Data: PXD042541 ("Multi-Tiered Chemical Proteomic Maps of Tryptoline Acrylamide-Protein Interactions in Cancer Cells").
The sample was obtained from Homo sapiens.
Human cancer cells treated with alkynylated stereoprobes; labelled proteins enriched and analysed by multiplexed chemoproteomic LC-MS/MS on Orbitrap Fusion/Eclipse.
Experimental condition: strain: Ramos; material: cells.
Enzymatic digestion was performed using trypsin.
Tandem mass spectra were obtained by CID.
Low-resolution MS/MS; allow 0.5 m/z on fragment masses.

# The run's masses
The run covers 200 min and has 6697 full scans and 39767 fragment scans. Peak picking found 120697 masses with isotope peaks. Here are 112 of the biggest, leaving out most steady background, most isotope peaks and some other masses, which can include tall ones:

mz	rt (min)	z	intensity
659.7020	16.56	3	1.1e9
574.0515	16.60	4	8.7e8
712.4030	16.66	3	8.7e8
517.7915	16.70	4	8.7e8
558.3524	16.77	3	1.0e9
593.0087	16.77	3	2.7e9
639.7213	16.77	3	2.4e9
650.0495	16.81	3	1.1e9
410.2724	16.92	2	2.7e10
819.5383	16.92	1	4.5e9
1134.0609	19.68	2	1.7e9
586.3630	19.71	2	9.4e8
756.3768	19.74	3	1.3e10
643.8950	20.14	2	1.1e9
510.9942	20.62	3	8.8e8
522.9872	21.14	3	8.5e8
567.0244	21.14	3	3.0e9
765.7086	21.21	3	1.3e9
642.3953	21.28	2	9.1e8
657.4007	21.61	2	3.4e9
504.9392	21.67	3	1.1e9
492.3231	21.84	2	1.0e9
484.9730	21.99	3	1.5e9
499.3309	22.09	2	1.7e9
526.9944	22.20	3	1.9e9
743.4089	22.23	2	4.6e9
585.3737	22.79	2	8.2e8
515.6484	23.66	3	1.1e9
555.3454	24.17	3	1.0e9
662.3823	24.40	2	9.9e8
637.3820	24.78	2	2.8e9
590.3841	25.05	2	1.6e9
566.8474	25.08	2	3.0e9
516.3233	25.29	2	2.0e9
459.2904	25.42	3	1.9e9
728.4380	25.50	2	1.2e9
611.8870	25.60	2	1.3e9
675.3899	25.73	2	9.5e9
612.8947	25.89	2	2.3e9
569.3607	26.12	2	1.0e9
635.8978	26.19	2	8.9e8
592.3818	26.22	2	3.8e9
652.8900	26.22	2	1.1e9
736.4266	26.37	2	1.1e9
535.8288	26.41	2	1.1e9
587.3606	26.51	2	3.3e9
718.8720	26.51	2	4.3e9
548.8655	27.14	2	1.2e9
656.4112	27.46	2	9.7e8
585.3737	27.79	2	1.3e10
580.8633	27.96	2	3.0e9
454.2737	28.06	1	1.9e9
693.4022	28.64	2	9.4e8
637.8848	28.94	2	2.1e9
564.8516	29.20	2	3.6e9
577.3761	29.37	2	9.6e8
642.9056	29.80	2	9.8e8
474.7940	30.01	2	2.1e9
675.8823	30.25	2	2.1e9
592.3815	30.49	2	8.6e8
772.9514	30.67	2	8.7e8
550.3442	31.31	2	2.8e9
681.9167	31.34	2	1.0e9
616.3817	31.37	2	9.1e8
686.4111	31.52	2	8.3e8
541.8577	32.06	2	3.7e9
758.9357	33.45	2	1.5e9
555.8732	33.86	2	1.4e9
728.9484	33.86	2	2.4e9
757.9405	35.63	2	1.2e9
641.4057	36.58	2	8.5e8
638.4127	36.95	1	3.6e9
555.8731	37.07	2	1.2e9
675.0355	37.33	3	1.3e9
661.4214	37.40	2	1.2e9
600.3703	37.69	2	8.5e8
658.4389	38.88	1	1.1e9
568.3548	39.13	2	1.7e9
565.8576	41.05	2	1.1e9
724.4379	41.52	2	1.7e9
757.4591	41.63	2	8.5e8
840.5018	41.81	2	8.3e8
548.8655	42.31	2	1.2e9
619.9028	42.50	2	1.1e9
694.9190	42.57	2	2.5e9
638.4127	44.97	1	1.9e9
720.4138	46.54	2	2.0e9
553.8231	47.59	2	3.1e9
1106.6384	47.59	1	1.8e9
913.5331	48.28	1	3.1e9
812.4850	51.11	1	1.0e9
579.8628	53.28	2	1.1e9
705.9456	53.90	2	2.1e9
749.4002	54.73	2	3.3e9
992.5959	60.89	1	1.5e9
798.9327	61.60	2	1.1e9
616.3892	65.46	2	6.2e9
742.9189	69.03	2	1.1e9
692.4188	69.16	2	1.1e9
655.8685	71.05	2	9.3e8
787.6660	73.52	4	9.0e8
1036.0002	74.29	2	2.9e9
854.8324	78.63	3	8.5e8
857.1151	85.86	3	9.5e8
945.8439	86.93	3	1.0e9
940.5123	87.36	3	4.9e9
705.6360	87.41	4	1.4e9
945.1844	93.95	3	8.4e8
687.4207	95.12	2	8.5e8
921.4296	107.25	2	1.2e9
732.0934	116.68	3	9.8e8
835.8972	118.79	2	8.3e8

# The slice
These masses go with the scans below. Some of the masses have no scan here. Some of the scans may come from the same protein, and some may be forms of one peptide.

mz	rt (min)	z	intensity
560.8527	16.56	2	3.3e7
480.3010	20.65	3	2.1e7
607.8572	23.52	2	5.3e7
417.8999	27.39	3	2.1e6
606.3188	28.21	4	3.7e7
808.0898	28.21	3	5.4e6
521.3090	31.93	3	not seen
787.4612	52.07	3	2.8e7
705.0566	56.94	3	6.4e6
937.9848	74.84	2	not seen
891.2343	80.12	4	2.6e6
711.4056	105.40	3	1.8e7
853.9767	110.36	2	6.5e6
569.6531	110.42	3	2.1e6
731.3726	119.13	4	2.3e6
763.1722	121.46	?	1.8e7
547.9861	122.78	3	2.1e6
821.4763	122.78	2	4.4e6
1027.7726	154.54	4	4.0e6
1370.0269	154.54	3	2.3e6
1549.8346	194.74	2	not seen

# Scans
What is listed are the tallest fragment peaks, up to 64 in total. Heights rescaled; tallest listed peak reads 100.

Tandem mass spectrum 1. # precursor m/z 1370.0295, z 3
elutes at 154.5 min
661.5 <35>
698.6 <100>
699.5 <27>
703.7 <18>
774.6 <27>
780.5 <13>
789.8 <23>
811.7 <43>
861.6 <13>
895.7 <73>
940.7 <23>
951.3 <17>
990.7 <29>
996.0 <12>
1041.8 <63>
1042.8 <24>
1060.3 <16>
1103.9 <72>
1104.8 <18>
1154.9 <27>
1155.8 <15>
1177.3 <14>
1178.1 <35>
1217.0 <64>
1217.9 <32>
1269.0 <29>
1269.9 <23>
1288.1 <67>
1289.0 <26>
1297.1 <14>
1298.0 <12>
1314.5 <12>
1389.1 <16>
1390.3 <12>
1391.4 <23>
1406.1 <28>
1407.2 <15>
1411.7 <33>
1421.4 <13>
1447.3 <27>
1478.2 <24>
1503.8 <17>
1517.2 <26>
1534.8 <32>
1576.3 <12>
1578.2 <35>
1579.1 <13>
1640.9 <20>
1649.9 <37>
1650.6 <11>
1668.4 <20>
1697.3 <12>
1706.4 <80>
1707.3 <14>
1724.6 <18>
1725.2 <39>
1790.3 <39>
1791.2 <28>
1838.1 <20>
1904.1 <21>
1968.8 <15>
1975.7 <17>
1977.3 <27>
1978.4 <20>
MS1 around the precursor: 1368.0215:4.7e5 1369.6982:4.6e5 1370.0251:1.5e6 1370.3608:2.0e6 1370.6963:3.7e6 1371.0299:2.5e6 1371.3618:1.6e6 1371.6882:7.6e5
Fragment assignments: y7 = 698.6, y8 +L = 811.7, y9 +E = 940.7, y10 +T = 1041.8, y11 +I = 1154.9, y12 +N = 1269.0, y13 +H = 1406.1, y13^2+ = 703.7, y15 +GD = 1578.2, y15^2+ = 789.8, y17 +PD = 1790.3, y17^2+ = 895.7, y25^2+ = 1297.1, y34^2+ = 1724.6, b3 +(tmtpro)-LQD = 661.5, b4 +I = 774.6, b5 +S = 861.6, b6 +E = 990.7, b8 +LL = 1217.0, b9 +A = 1288.1, b10 +T = 1389.1, b12 +GA = 1517.2, b26^2+ = 1478.2, y18-H2O^2+ = 951.3, b30-H2O^2+ = 1697.3, y20^2+ or b18^2+ = 1060.3, b7 or y21^2+ = 1103.9, y7 M+1 = 699.5, y10 M+1 = 1042.8, y11 M+1 = 1155.8, b8 M+1 = 1217.9, y12 M+1 = 1269.9, b9 M+1 = 1289.0, y13 M+1 = 1407.2, y15 M+1 = 1579.1, y17 M+1 = 1791.2
Match: (tmtpro)-LQDISELLATGAGLSESEAEPDGDHNITELPQAVAGR (prob. 99%)
Source protein: Suppressor of SWI4 1 homolog (PPAN, Q9NQ55)

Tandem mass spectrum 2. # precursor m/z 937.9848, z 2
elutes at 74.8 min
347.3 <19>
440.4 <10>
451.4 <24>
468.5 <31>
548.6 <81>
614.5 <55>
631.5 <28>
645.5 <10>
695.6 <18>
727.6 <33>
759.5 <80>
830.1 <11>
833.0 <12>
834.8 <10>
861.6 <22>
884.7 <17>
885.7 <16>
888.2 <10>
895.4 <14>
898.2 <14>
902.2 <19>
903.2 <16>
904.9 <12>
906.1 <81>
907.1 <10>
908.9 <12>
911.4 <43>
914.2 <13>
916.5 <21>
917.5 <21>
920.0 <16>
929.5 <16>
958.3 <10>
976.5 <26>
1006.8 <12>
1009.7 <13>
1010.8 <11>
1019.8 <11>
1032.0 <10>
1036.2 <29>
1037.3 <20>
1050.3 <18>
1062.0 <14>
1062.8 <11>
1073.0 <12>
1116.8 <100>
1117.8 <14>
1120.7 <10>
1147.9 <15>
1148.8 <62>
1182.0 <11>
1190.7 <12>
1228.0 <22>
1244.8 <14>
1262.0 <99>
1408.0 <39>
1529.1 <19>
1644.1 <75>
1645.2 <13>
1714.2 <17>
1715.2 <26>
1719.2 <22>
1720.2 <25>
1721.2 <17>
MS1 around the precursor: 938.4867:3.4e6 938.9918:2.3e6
Fragment assignments: y3 +N(deam)GR = 347.3, y6 +PAV = 614.5, y7 +I = 727.6, y10 +PYE = 1116.8, y11 +Q = 1244.8, y12 +Y = 1408.0, b1 +(tmtpro)-Y = 468.5, b2 +Y = 631.5, b3 +Q = 759.5, b6 +PYE = 1148.8, b7 +I = 1262.0, b10 +PAV = 1529.1, b11 +N(deam) = 1644.1, a1 = 440.4, b5 or y9 = 1019.8, y10 M+1 = 1117.8, b11 M+1 = 1645.2
Match: (tmtpro)-YYQPYEIPAVN(deam)GR (prob. 98%)
Source protein: Macrophage immunometabolism regulator (MACIR, Q96GV9)

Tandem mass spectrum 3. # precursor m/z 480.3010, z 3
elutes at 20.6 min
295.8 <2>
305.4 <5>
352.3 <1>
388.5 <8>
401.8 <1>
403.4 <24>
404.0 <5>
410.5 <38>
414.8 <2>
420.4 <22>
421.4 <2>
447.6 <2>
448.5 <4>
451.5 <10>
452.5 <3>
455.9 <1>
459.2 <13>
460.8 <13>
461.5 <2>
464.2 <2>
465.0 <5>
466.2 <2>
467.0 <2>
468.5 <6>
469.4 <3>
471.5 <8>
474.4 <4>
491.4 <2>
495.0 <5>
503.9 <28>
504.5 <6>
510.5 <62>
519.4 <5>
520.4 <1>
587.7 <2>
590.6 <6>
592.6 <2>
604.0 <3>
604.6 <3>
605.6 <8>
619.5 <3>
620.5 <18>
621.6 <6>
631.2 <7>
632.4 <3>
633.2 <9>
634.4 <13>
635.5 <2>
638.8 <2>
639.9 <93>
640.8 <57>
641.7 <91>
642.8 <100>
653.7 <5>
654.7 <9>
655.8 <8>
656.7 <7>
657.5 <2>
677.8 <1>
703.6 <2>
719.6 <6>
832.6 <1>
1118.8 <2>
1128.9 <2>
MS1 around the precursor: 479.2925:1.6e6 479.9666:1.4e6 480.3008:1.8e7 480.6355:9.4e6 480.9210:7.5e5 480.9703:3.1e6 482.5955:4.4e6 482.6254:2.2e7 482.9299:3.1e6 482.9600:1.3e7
Fragment assignments: y1 +K(tmtpro) = 451.5, y4^2+ +VLR = 410.5, y6^2+ +AE = 510.5, b1 +(tmtpro)-D = 420.4, b3 +AE = 620.5, b4 +V = 719.6, b5 +L = 832.6, b6^2+ +R = 495.0, y2-NH3 = 590.6, y3-NH3 = 703.6, b1 M+1 = 421.4, y1 M+1 = 452.5, b3 M+1 = 621.6
Match: (tmtpro)-DAEVLRK(tmtpro) (prob. 98%)
Source protein: Annexin A11 (ANXA11, P50995)

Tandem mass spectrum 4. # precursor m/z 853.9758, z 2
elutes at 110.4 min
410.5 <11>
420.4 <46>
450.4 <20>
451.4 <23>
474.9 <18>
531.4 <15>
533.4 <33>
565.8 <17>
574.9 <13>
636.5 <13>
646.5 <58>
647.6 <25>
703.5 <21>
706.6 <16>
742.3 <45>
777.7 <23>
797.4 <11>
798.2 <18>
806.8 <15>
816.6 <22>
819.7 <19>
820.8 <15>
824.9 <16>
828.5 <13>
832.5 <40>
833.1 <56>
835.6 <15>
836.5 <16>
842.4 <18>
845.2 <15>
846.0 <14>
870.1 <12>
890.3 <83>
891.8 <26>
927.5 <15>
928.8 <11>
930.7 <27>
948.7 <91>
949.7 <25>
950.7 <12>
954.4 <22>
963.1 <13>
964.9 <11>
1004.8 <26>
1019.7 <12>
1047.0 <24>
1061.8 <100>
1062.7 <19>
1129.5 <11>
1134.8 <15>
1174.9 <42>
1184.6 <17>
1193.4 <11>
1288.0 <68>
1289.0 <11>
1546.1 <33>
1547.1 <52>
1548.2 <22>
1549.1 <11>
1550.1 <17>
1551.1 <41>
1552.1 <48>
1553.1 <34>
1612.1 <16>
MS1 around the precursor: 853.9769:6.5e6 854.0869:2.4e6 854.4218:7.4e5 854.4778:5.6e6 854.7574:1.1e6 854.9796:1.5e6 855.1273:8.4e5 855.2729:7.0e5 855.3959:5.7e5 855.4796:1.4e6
Fragment assignments: y6 = 703.5, y7 +L = 816.6, y8 +N = 930.7, y9^2+ +M = 531.4, y10 +L = 1174.9, y11 +L = 1288.0, b1 +(tmtpro)-D = 420.4, b2 +L = 533.4, b4 +LM = 777.7, b5 +N = 891.8, b6 +L = 1004.8, y5 or b3 = 646.5, y9 or b7 = 1061.8, prec-H2O^2+ = 845.2, y11 M+1 = 1289.0
Match: (tmtpro)-DLLMNLGQEITR (prob. 99%)
Source protein: mRNA export factor GLE1 (GLE1, Q53GS7)

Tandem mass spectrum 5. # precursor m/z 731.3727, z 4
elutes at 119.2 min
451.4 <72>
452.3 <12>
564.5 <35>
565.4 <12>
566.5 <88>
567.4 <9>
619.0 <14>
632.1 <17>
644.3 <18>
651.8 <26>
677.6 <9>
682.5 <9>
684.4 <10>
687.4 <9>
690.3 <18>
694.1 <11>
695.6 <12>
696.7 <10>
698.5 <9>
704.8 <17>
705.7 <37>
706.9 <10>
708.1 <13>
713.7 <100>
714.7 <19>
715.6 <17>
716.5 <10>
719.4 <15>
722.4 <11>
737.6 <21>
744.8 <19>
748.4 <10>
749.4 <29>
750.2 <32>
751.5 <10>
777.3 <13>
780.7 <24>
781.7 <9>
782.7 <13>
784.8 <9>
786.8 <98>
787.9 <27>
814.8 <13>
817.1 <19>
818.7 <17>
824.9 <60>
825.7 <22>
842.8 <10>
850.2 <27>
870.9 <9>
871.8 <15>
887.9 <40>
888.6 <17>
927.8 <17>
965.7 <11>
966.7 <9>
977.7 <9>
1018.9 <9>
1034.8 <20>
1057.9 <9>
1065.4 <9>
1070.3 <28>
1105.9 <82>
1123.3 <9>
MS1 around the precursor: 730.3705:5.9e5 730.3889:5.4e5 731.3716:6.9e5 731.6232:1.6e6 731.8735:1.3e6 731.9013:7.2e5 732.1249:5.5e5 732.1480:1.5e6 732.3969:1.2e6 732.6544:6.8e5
Fragment assignments: y1 +K(tmtpro) = 451.4, y2 +D = 566.5, y3 +F = 713.7, y4 +A = 784.8, y13^2+ = 887.9, b8^2+ = 632.1, b9^2+ +F = 705.7, b13^2+ = 927.8, b15^2+ +VD = 1034.8, b16^2+ +A = 1070.3, b17^2+ +A = 1105.9, y1 M+1 = 452.3, y2 M+1 = 567.4, y3 M+1 = 714.7
Match: (tmtpro)-HNTEDFTLFTLDDVDAAFDK(tmtpro) (prob. 99%)
Source protein: Cleavage and polyadenylation specificity factor subunit 2 (CPSF2, Q9P2I0)

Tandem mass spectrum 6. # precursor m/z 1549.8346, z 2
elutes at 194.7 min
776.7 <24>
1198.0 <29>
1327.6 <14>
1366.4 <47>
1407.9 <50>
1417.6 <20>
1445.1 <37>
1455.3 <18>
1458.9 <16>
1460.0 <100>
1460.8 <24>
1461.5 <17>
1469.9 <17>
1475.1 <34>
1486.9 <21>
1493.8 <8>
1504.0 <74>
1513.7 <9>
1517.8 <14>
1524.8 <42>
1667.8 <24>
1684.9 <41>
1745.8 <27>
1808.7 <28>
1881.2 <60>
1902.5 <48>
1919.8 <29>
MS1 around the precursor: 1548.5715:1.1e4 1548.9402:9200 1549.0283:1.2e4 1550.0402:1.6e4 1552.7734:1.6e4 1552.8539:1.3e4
Fragment assignments: no assignments
Match: unidentified

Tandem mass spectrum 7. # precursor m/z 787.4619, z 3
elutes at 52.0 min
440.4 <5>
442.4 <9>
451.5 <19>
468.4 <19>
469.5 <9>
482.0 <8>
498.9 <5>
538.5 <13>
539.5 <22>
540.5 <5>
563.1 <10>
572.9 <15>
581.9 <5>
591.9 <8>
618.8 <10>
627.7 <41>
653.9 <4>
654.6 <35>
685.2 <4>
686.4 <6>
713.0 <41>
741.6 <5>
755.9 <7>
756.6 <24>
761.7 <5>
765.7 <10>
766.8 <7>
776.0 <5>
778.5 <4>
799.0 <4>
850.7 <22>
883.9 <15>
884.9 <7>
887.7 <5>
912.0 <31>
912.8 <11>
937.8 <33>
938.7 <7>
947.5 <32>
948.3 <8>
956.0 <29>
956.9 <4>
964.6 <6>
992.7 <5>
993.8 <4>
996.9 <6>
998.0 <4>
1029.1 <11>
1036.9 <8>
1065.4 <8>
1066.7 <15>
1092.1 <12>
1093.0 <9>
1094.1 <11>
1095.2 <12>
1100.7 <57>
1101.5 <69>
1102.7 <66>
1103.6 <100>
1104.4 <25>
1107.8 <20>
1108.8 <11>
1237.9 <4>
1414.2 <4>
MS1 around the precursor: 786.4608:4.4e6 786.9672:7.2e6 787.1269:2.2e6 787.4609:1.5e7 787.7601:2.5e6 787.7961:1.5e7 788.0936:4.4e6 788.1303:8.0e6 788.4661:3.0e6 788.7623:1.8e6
Fragment assignments: y1 +K(tmtpro) = 451.5, y2 +K(tmtpro) = 883.9, y2^2+ = 442.4, y3 +I = 996.9, y3^2+ = 498.9, y4^2+ +Q = 563.1, y5^2+ +E = 627.7, y6^2+ +D = 685.2, y7^2+ +L = 741.6, y10^2+ +PEN = 912.0, y11^2+ +A = 947.5, b1 +(tmtpro)-Y = 468.4, b2 +A = 539.5, b4 +PE = 765.7, b6 +NL = 992.7, b11^2+ = 956.0, b7 or y4-NH3 = 1107.8, b2 M+1 = 540.5, y2 M+1 = 884.9, b6 M+1 = 993.8, y3 M+1 = 998.0
Match: (tmtpro)-YAPENLDEQIK(tmtpro)K(tmtpro) (prob. 99%)
Source protein: Complex I assembly factor ACAD9, mitochondrial (ACAD9, Q9H845)

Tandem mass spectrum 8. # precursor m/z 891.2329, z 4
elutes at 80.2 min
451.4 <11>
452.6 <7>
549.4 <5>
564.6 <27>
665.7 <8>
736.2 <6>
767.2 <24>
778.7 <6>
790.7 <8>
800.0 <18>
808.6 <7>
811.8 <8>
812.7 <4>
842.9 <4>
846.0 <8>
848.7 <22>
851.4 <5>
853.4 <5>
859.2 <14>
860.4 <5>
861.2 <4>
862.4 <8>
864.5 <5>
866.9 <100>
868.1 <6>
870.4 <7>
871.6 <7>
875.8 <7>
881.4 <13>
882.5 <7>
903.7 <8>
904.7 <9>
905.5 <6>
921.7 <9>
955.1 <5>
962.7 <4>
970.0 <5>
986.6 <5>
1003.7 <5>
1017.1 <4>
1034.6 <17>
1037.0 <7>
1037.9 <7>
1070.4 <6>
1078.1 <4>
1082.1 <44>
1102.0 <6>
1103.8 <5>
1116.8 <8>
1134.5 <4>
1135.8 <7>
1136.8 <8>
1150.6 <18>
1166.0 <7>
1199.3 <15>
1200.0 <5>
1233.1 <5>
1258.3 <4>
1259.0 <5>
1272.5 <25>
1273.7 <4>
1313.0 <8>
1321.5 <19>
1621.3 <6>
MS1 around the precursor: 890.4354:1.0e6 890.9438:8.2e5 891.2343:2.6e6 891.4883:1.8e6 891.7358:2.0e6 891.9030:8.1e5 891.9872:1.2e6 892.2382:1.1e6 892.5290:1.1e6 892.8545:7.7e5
Fragment assignments: y5 = 904.7, y10^2+ = 846.0, y16^2+ = 1150.6, y17^2+ +P = 1199.3, y17^3+ = 800.0, y19^2+ +PF = 1321.5, y19^3+ = 881.4, b5 = 808.6, b6 +L = 921.7, b5-H2O = 790.7, y19-H3PO4^3+ or y18^3+ = 848.7, y18^2+ or y19-H3PO4^2+ = 1272.5, prec-H3PO4^4+ = 866.9
Match: (tmtpro)-STLTTLPFPGAEANS(ph)PGK(tmtpro)AEAEK(tmtpro)PR (prob. 65%) or anything else (prob. 35%)
Source protein: Macrophage immunometabolism regulator (MACIR, Q96GV9), if the peptide is right

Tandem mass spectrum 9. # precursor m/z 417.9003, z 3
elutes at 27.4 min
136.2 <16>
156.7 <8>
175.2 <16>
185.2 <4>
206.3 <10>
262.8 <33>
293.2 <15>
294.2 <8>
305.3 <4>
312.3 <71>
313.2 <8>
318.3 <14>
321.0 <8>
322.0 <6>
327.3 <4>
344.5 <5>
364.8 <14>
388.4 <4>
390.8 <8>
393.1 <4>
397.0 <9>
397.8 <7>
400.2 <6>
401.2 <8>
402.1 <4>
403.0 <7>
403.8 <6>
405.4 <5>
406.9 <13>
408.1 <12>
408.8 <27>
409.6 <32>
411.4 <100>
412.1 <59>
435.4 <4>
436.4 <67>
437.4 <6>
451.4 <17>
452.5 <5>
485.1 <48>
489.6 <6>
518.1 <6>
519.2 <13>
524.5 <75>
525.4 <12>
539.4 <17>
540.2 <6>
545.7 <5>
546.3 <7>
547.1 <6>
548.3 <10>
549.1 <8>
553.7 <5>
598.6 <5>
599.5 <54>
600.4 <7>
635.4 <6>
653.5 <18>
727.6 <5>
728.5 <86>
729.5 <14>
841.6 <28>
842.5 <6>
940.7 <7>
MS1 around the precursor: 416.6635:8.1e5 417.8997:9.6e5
Fragment assignments: y1 +R = 175.2, y2 +H = 312.3, y3 +V = 411.4, y3^2+ = 206.3, y4 +L = 524.5, y4^2+ = 262.8, y5 +E = 653.5, y5^2+ = 327.3, y6^2+ +Y = 408.8, b1 +(tmtpro)-M = 436.4, b2 +Y = 599.5, b3 +E = 728.5, b3^2+ = 364.8, b4 +L = 841.6, b5 +V = 940.7, b6^2+ +H = 539.4, y5-H2O^2+ = 318.3, immonium Y = 136.2, b1 M+1 = 437.4, y4 M+1 = 525.4, b2 M+1 = 600.4, b3 M+1 = 729.5, b4 M+1 = 842.5
Match: (tmtpro)-MYELVHR (prob. 99%)
Source protein: mRNA export factor GLE1 (GLE1, Q53GS7)

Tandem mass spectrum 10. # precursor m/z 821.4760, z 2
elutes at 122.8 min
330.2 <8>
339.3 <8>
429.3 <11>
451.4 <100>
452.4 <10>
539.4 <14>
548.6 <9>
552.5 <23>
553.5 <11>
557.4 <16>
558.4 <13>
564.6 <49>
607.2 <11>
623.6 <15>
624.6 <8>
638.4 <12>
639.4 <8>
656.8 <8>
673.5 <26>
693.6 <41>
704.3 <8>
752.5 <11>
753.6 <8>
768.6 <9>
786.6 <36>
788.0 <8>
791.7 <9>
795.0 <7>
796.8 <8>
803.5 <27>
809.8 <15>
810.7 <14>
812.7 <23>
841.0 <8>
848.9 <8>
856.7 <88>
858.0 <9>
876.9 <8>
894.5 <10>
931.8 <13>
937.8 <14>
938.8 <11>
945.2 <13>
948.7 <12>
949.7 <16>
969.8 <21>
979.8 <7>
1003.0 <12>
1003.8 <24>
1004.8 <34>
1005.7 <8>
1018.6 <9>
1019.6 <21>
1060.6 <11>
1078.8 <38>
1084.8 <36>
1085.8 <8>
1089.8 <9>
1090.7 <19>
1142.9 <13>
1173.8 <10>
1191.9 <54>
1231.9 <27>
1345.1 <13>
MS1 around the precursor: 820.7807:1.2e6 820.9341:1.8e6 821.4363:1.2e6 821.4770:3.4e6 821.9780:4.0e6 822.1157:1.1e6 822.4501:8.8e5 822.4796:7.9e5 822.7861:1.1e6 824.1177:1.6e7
Fragment assignments: y1 +K(tmtpro) = 451.4, y2 +I = 564.6, y3 +E = 693.6, y4 +Y = 856.7, y5 +I = 969.8, y6 +D = 1084.8, y7 +F = 1231.9, y8 +L = 1345.1, b6 = 673.5, b7 +I = 786.6, b8 +Y = 949.7, b9 +E = 1078.8, b10 +I = 1191.9, b7-H2O = 768.6, b8-H2O = 931.8, b10-H2O = 1173.8, prec-H2O^2+ = 812.7, y1 M+1 = 452.4, y6 M+1 = 1085.8
Match: TPVLFDIYEIK(tmtpro) (prob. 99%)
Source protein: Annexin A11 (ANXA11, P50995)

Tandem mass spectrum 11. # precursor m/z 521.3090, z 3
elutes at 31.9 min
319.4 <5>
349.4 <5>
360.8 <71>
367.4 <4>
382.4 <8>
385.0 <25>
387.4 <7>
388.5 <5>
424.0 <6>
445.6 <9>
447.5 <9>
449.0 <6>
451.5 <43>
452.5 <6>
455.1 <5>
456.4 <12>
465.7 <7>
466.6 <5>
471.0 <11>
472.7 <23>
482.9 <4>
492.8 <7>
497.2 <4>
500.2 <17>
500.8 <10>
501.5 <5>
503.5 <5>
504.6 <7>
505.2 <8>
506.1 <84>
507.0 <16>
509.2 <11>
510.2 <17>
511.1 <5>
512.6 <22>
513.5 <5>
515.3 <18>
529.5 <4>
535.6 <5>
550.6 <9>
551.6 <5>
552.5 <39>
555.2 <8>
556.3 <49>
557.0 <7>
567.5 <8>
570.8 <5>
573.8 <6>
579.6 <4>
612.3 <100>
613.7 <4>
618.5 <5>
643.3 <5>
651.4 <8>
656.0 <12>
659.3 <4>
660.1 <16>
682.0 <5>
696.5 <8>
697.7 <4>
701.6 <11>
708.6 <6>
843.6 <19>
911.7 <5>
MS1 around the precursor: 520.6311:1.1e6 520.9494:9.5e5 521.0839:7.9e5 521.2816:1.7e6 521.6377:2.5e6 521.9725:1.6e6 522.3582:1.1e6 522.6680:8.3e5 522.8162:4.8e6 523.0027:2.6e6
Fragment assignments: y1 +K(tmtpro) = 451.5, y2 +T = 552.5, y3 +V = 651.4, b3 +(tmtpro)-EYV = 696.5, b5^2+ +SQ = 456.4, b6^2+ +V = 506.1, b7^2+ +T = 556.3, b5-H2O^2+ = 447.5, prec-H2O^3+ = 515.3, y1 M+1 = 452.5, b3 M+1 = 697.7
Match: (tmtpro)-EYVSQVTK(tmtpro) (prob. 95%)
Source protein: Ubiquitin carboxyl-terminal hydrolase 38 (USP38, Q8NB14)

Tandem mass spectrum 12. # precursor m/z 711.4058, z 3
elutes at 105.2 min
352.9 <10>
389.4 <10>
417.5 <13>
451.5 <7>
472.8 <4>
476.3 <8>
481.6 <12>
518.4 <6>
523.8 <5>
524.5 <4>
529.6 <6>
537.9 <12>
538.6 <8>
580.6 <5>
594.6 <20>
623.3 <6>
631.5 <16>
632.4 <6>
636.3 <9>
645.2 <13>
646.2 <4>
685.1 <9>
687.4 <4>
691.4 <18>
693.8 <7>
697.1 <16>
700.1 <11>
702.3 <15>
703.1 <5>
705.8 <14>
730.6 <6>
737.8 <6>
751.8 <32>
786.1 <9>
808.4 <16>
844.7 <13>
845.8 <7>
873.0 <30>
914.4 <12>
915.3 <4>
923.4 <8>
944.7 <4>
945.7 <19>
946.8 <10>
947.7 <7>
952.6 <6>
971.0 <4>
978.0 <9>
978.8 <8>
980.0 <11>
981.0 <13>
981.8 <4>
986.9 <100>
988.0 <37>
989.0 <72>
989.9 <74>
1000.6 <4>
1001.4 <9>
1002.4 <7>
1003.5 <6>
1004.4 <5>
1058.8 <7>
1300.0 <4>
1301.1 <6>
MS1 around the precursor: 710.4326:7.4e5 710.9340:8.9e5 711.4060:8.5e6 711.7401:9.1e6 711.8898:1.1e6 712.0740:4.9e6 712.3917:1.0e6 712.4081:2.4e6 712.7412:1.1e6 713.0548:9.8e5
Fragment assignments: y3 +TLR = 389.4, y4 +E = 518.4, y5 +L = 631.5, y6 +V = 730.6, y7 +N = 844.7, y8 +T = 945.7, y9 +L = 1058.8, y11 +QL = 1300.0, b3^2+ +(tmtpro)-QRD = 352.9, b4^2+ +E = 417.5, b5^2+ +Q = 481.6, b6^2+ +L = 537.9, b7^2+ +L = 594.6, b8^2+ +T = 645.2, b9^2+ +N = 702.3, b10^2+ +V = 751.8, b11^2+ +L = 808.4, b13^2+ +ET = 923.4, b14^2+ +L = 980.0, b3-NH3 = 687.4, b5-NH3 = 944.7, b13-H2O^2+ = 914.4, prec-H2O^3+ = 705.8, y5 M+1 = 632.4, y7 M+1 = 845.8, y8 M+1 = 946.8
Match: (tmtpro)-QRDEQLLTNVLETLR (prob. 99%)
Source protein: Cleavage and polyadenylation specificity factor subunit 2 (CPSF2, Q9P2I0)

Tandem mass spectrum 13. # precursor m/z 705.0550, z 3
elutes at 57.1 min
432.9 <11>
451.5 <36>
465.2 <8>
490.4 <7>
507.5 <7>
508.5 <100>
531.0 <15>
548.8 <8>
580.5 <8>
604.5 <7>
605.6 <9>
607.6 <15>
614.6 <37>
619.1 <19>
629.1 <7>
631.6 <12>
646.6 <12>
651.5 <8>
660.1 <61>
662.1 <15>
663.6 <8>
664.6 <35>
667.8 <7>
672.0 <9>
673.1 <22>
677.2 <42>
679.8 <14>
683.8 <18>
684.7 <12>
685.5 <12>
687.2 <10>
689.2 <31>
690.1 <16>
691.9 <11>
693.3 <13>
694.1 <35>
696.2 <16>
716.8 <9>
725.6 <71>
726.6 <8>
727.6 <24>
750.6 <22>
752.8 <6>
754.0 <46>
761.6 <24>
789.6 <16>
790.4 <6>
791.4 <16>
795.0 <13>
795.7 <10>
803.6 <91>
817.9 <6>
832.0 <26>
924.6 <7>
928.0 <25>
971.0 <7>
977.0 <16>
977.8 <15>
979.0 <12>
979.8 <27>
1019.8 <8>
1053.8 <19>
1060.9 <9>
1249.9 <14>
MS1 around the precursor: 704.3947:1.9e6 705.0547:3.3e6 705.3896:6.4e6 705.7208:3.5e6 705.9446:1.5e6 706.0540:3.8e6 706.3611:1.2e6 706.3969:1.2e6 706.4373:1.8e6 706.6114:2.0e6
Fragment assignments: y1 +K(tmtpro) = 451.5, y2 +Y = 614.6, y3 +L = 727.6, y6 +PVH = 1060.9, y6^2+ = 531.0, y8^2+ +YE = 677.2, y9^3+ +D = 490.4, y10^2+ +I = 791.4, b3 +(tmtpro)-NNI = 646.6, b4 +D = 761.6, b5 +Y = 924.6, b6 +E = 1053.8, b8 +PV = 1249.9, b9^2+ +H = 694.1, b10^2+ +L = 750.6, b11^2+ +Y = 832.0, y9-H2O^2+ = 725.6
Match: (tmtpro)-NNIDYEPVHLYK(tmtpro) (prob. 60%) or anything else (prob. 40%)
Source protein: 5'-nucleotidase domain-containing protein 3 (NT5DC3, Q86UY8), if the peptide is right

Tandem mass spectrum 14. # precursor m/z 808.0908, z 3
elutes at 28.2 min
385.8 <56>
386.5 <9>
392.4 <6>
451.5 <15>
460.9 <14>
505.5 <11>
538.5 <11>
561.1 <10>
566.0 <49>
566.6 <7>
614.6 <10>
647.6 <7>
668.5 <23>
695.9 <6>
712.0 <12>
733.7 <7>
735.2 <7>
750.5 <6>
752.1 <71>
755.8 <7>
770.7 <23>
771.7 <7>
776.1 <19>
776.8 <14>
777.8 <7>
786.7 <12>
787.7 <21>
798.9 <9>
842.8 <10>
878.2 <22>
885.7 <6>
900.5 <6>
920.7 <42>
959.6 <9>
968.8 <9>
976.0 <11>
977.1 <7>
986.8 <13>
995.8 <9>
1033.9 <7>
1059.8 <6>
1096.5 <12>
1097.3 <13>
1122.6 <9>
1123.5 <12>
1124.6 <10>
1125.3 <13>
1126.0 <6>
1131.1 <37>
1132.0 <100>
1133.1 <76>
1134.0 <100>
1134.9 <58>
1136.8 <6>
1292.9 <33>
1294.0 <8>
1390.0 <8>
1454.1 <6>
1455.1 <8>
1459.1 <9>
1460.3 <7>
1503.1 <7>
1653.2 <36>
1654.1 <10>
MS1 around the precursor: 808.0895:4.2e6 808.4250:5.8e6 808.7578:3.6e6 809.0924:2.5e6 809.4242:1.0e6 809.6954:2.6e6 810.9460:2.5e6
Fragment assignments: y1 +K(tmtpro) = 451.5, y3 +YR = 770.7, y3^2+ = 385.8, y4 +D = 885.7, y7^2+ +TSG = 566.0, y10 +SGD = 1390.0, y11 +I = 1503.1, y11^2+ = 752.1, y13^2+ +HD = 878.2, y14^2+ +Y = 959.6, b1 +(tmtpro)-S = 392.4, b2 +L = 505.5, b3 +Y = 668.5, b5 +HD = 920.7, b5^2+ = 460.9, b6 +I = 1033.9, b7^2+ +S = 561.1, b9 +GD = 1292.9, b13 = 1653.2, b15^2+ +YR = 986.8, y8-H2O^2+ = 614.6, y3 M+1 = 771.7, b9 M+1 = 1294.0, b13 M+1 = 1654.1
Match: (tmtpro)-SLYHDISGDTSGDYRK(tmtpro) (prob. 99%)
Source protein: Annexin A11 (ANXA11, P50995)

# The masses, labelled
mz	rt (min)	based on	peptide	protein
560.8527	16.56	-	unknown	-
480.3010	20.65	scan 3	(tmtpro)-DAEVLRK(tmtpro)	ANXA11
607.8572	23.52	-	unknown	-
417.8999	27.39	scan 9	(tmtpro)-MYELVHR	GLE1
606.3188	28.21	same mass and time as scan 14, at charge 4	(tmtpro)-SLYHDISGDTSGDYRK(tmtpro)	ANXA11
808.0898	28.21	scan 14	(tmtpro)-SLYHDISGDTSGDYRK(tmtpro)	ANXA11
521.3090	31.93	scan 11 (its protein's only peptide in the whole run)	(tmtpro)-EYVSQVTK(tmtpro)	USP38 (rests on one peptide)
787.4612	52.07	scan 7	(tmtpro)-YAPENLDEQIK(tmtpro)K(tmtpro)	ACAD9
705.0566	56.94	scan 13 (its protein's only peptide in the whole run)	(tmtpro)-NNIDYEPVHLYK(tmtpro) (uncertain)	NT5DC3, if the peptide is right (rests on one peptide)
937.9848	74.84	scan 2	(tmtpro)-YYQPYEIPAVN(deam)GR	MACIR
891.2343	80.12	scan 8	(tmtpro)-STLTTLPFPGAEANS(ph)PGK(tmtpro)AEAEK(tmtpro)PR (uncertain)	MACIR, if the peptide is right
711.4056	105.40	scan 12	(tmtpro)-QRDEQLLTNVLETLR	CPSF2
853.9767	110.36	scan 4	(tmtpro)-DLLMNLGQEITR	GLE1
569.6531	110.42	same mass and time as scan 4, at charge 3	(tmtpro)-DLLMNLGQEITR	GLE1
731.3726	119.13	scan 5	(tmtpro)-HNTEDFTLFTLDDVDAAFDK(tmtpro)	CPSF2
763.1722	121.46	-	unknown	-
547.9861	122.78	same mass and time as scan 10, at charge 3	TPVLFDIYEIK(tmtpro)	ANXA11
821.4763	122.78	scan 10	TPVLFDIYEIK(tmtpro)	ANXA11
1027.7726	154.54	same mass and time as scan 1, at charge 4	(tmtpro)-LQDISELLATGAGLSESEAEPDGDHNITELPQAVAGR	PPAN
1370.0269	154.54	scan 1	(tmtpro)-LQDISELLATGAGLSESEAEPDGDHNITELPQAVAGR	PPAN
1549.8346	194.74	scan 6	unknown	-

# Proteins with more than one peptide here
- Scans 3, 10 and 14: 3 peptides of Annexin A11 (ANXA11, P50995). These scans cover residues 205-211, 272-282 and 480-495 of its 505 residues.
- Scans 4 and 9: 2 peptides of mRNA export factor GLE1 (GLE1, Q53GS7). These scans cover residues 134-140 and 320-331 of its 698 residues.
- Scans 5 and 12: 2 peptides of Cleavage and polyadenylation specificity factor subunit 2 (CPSF2, Q9P2I0). These scans cover residues 106-125 and 214-228 of its 782 residues.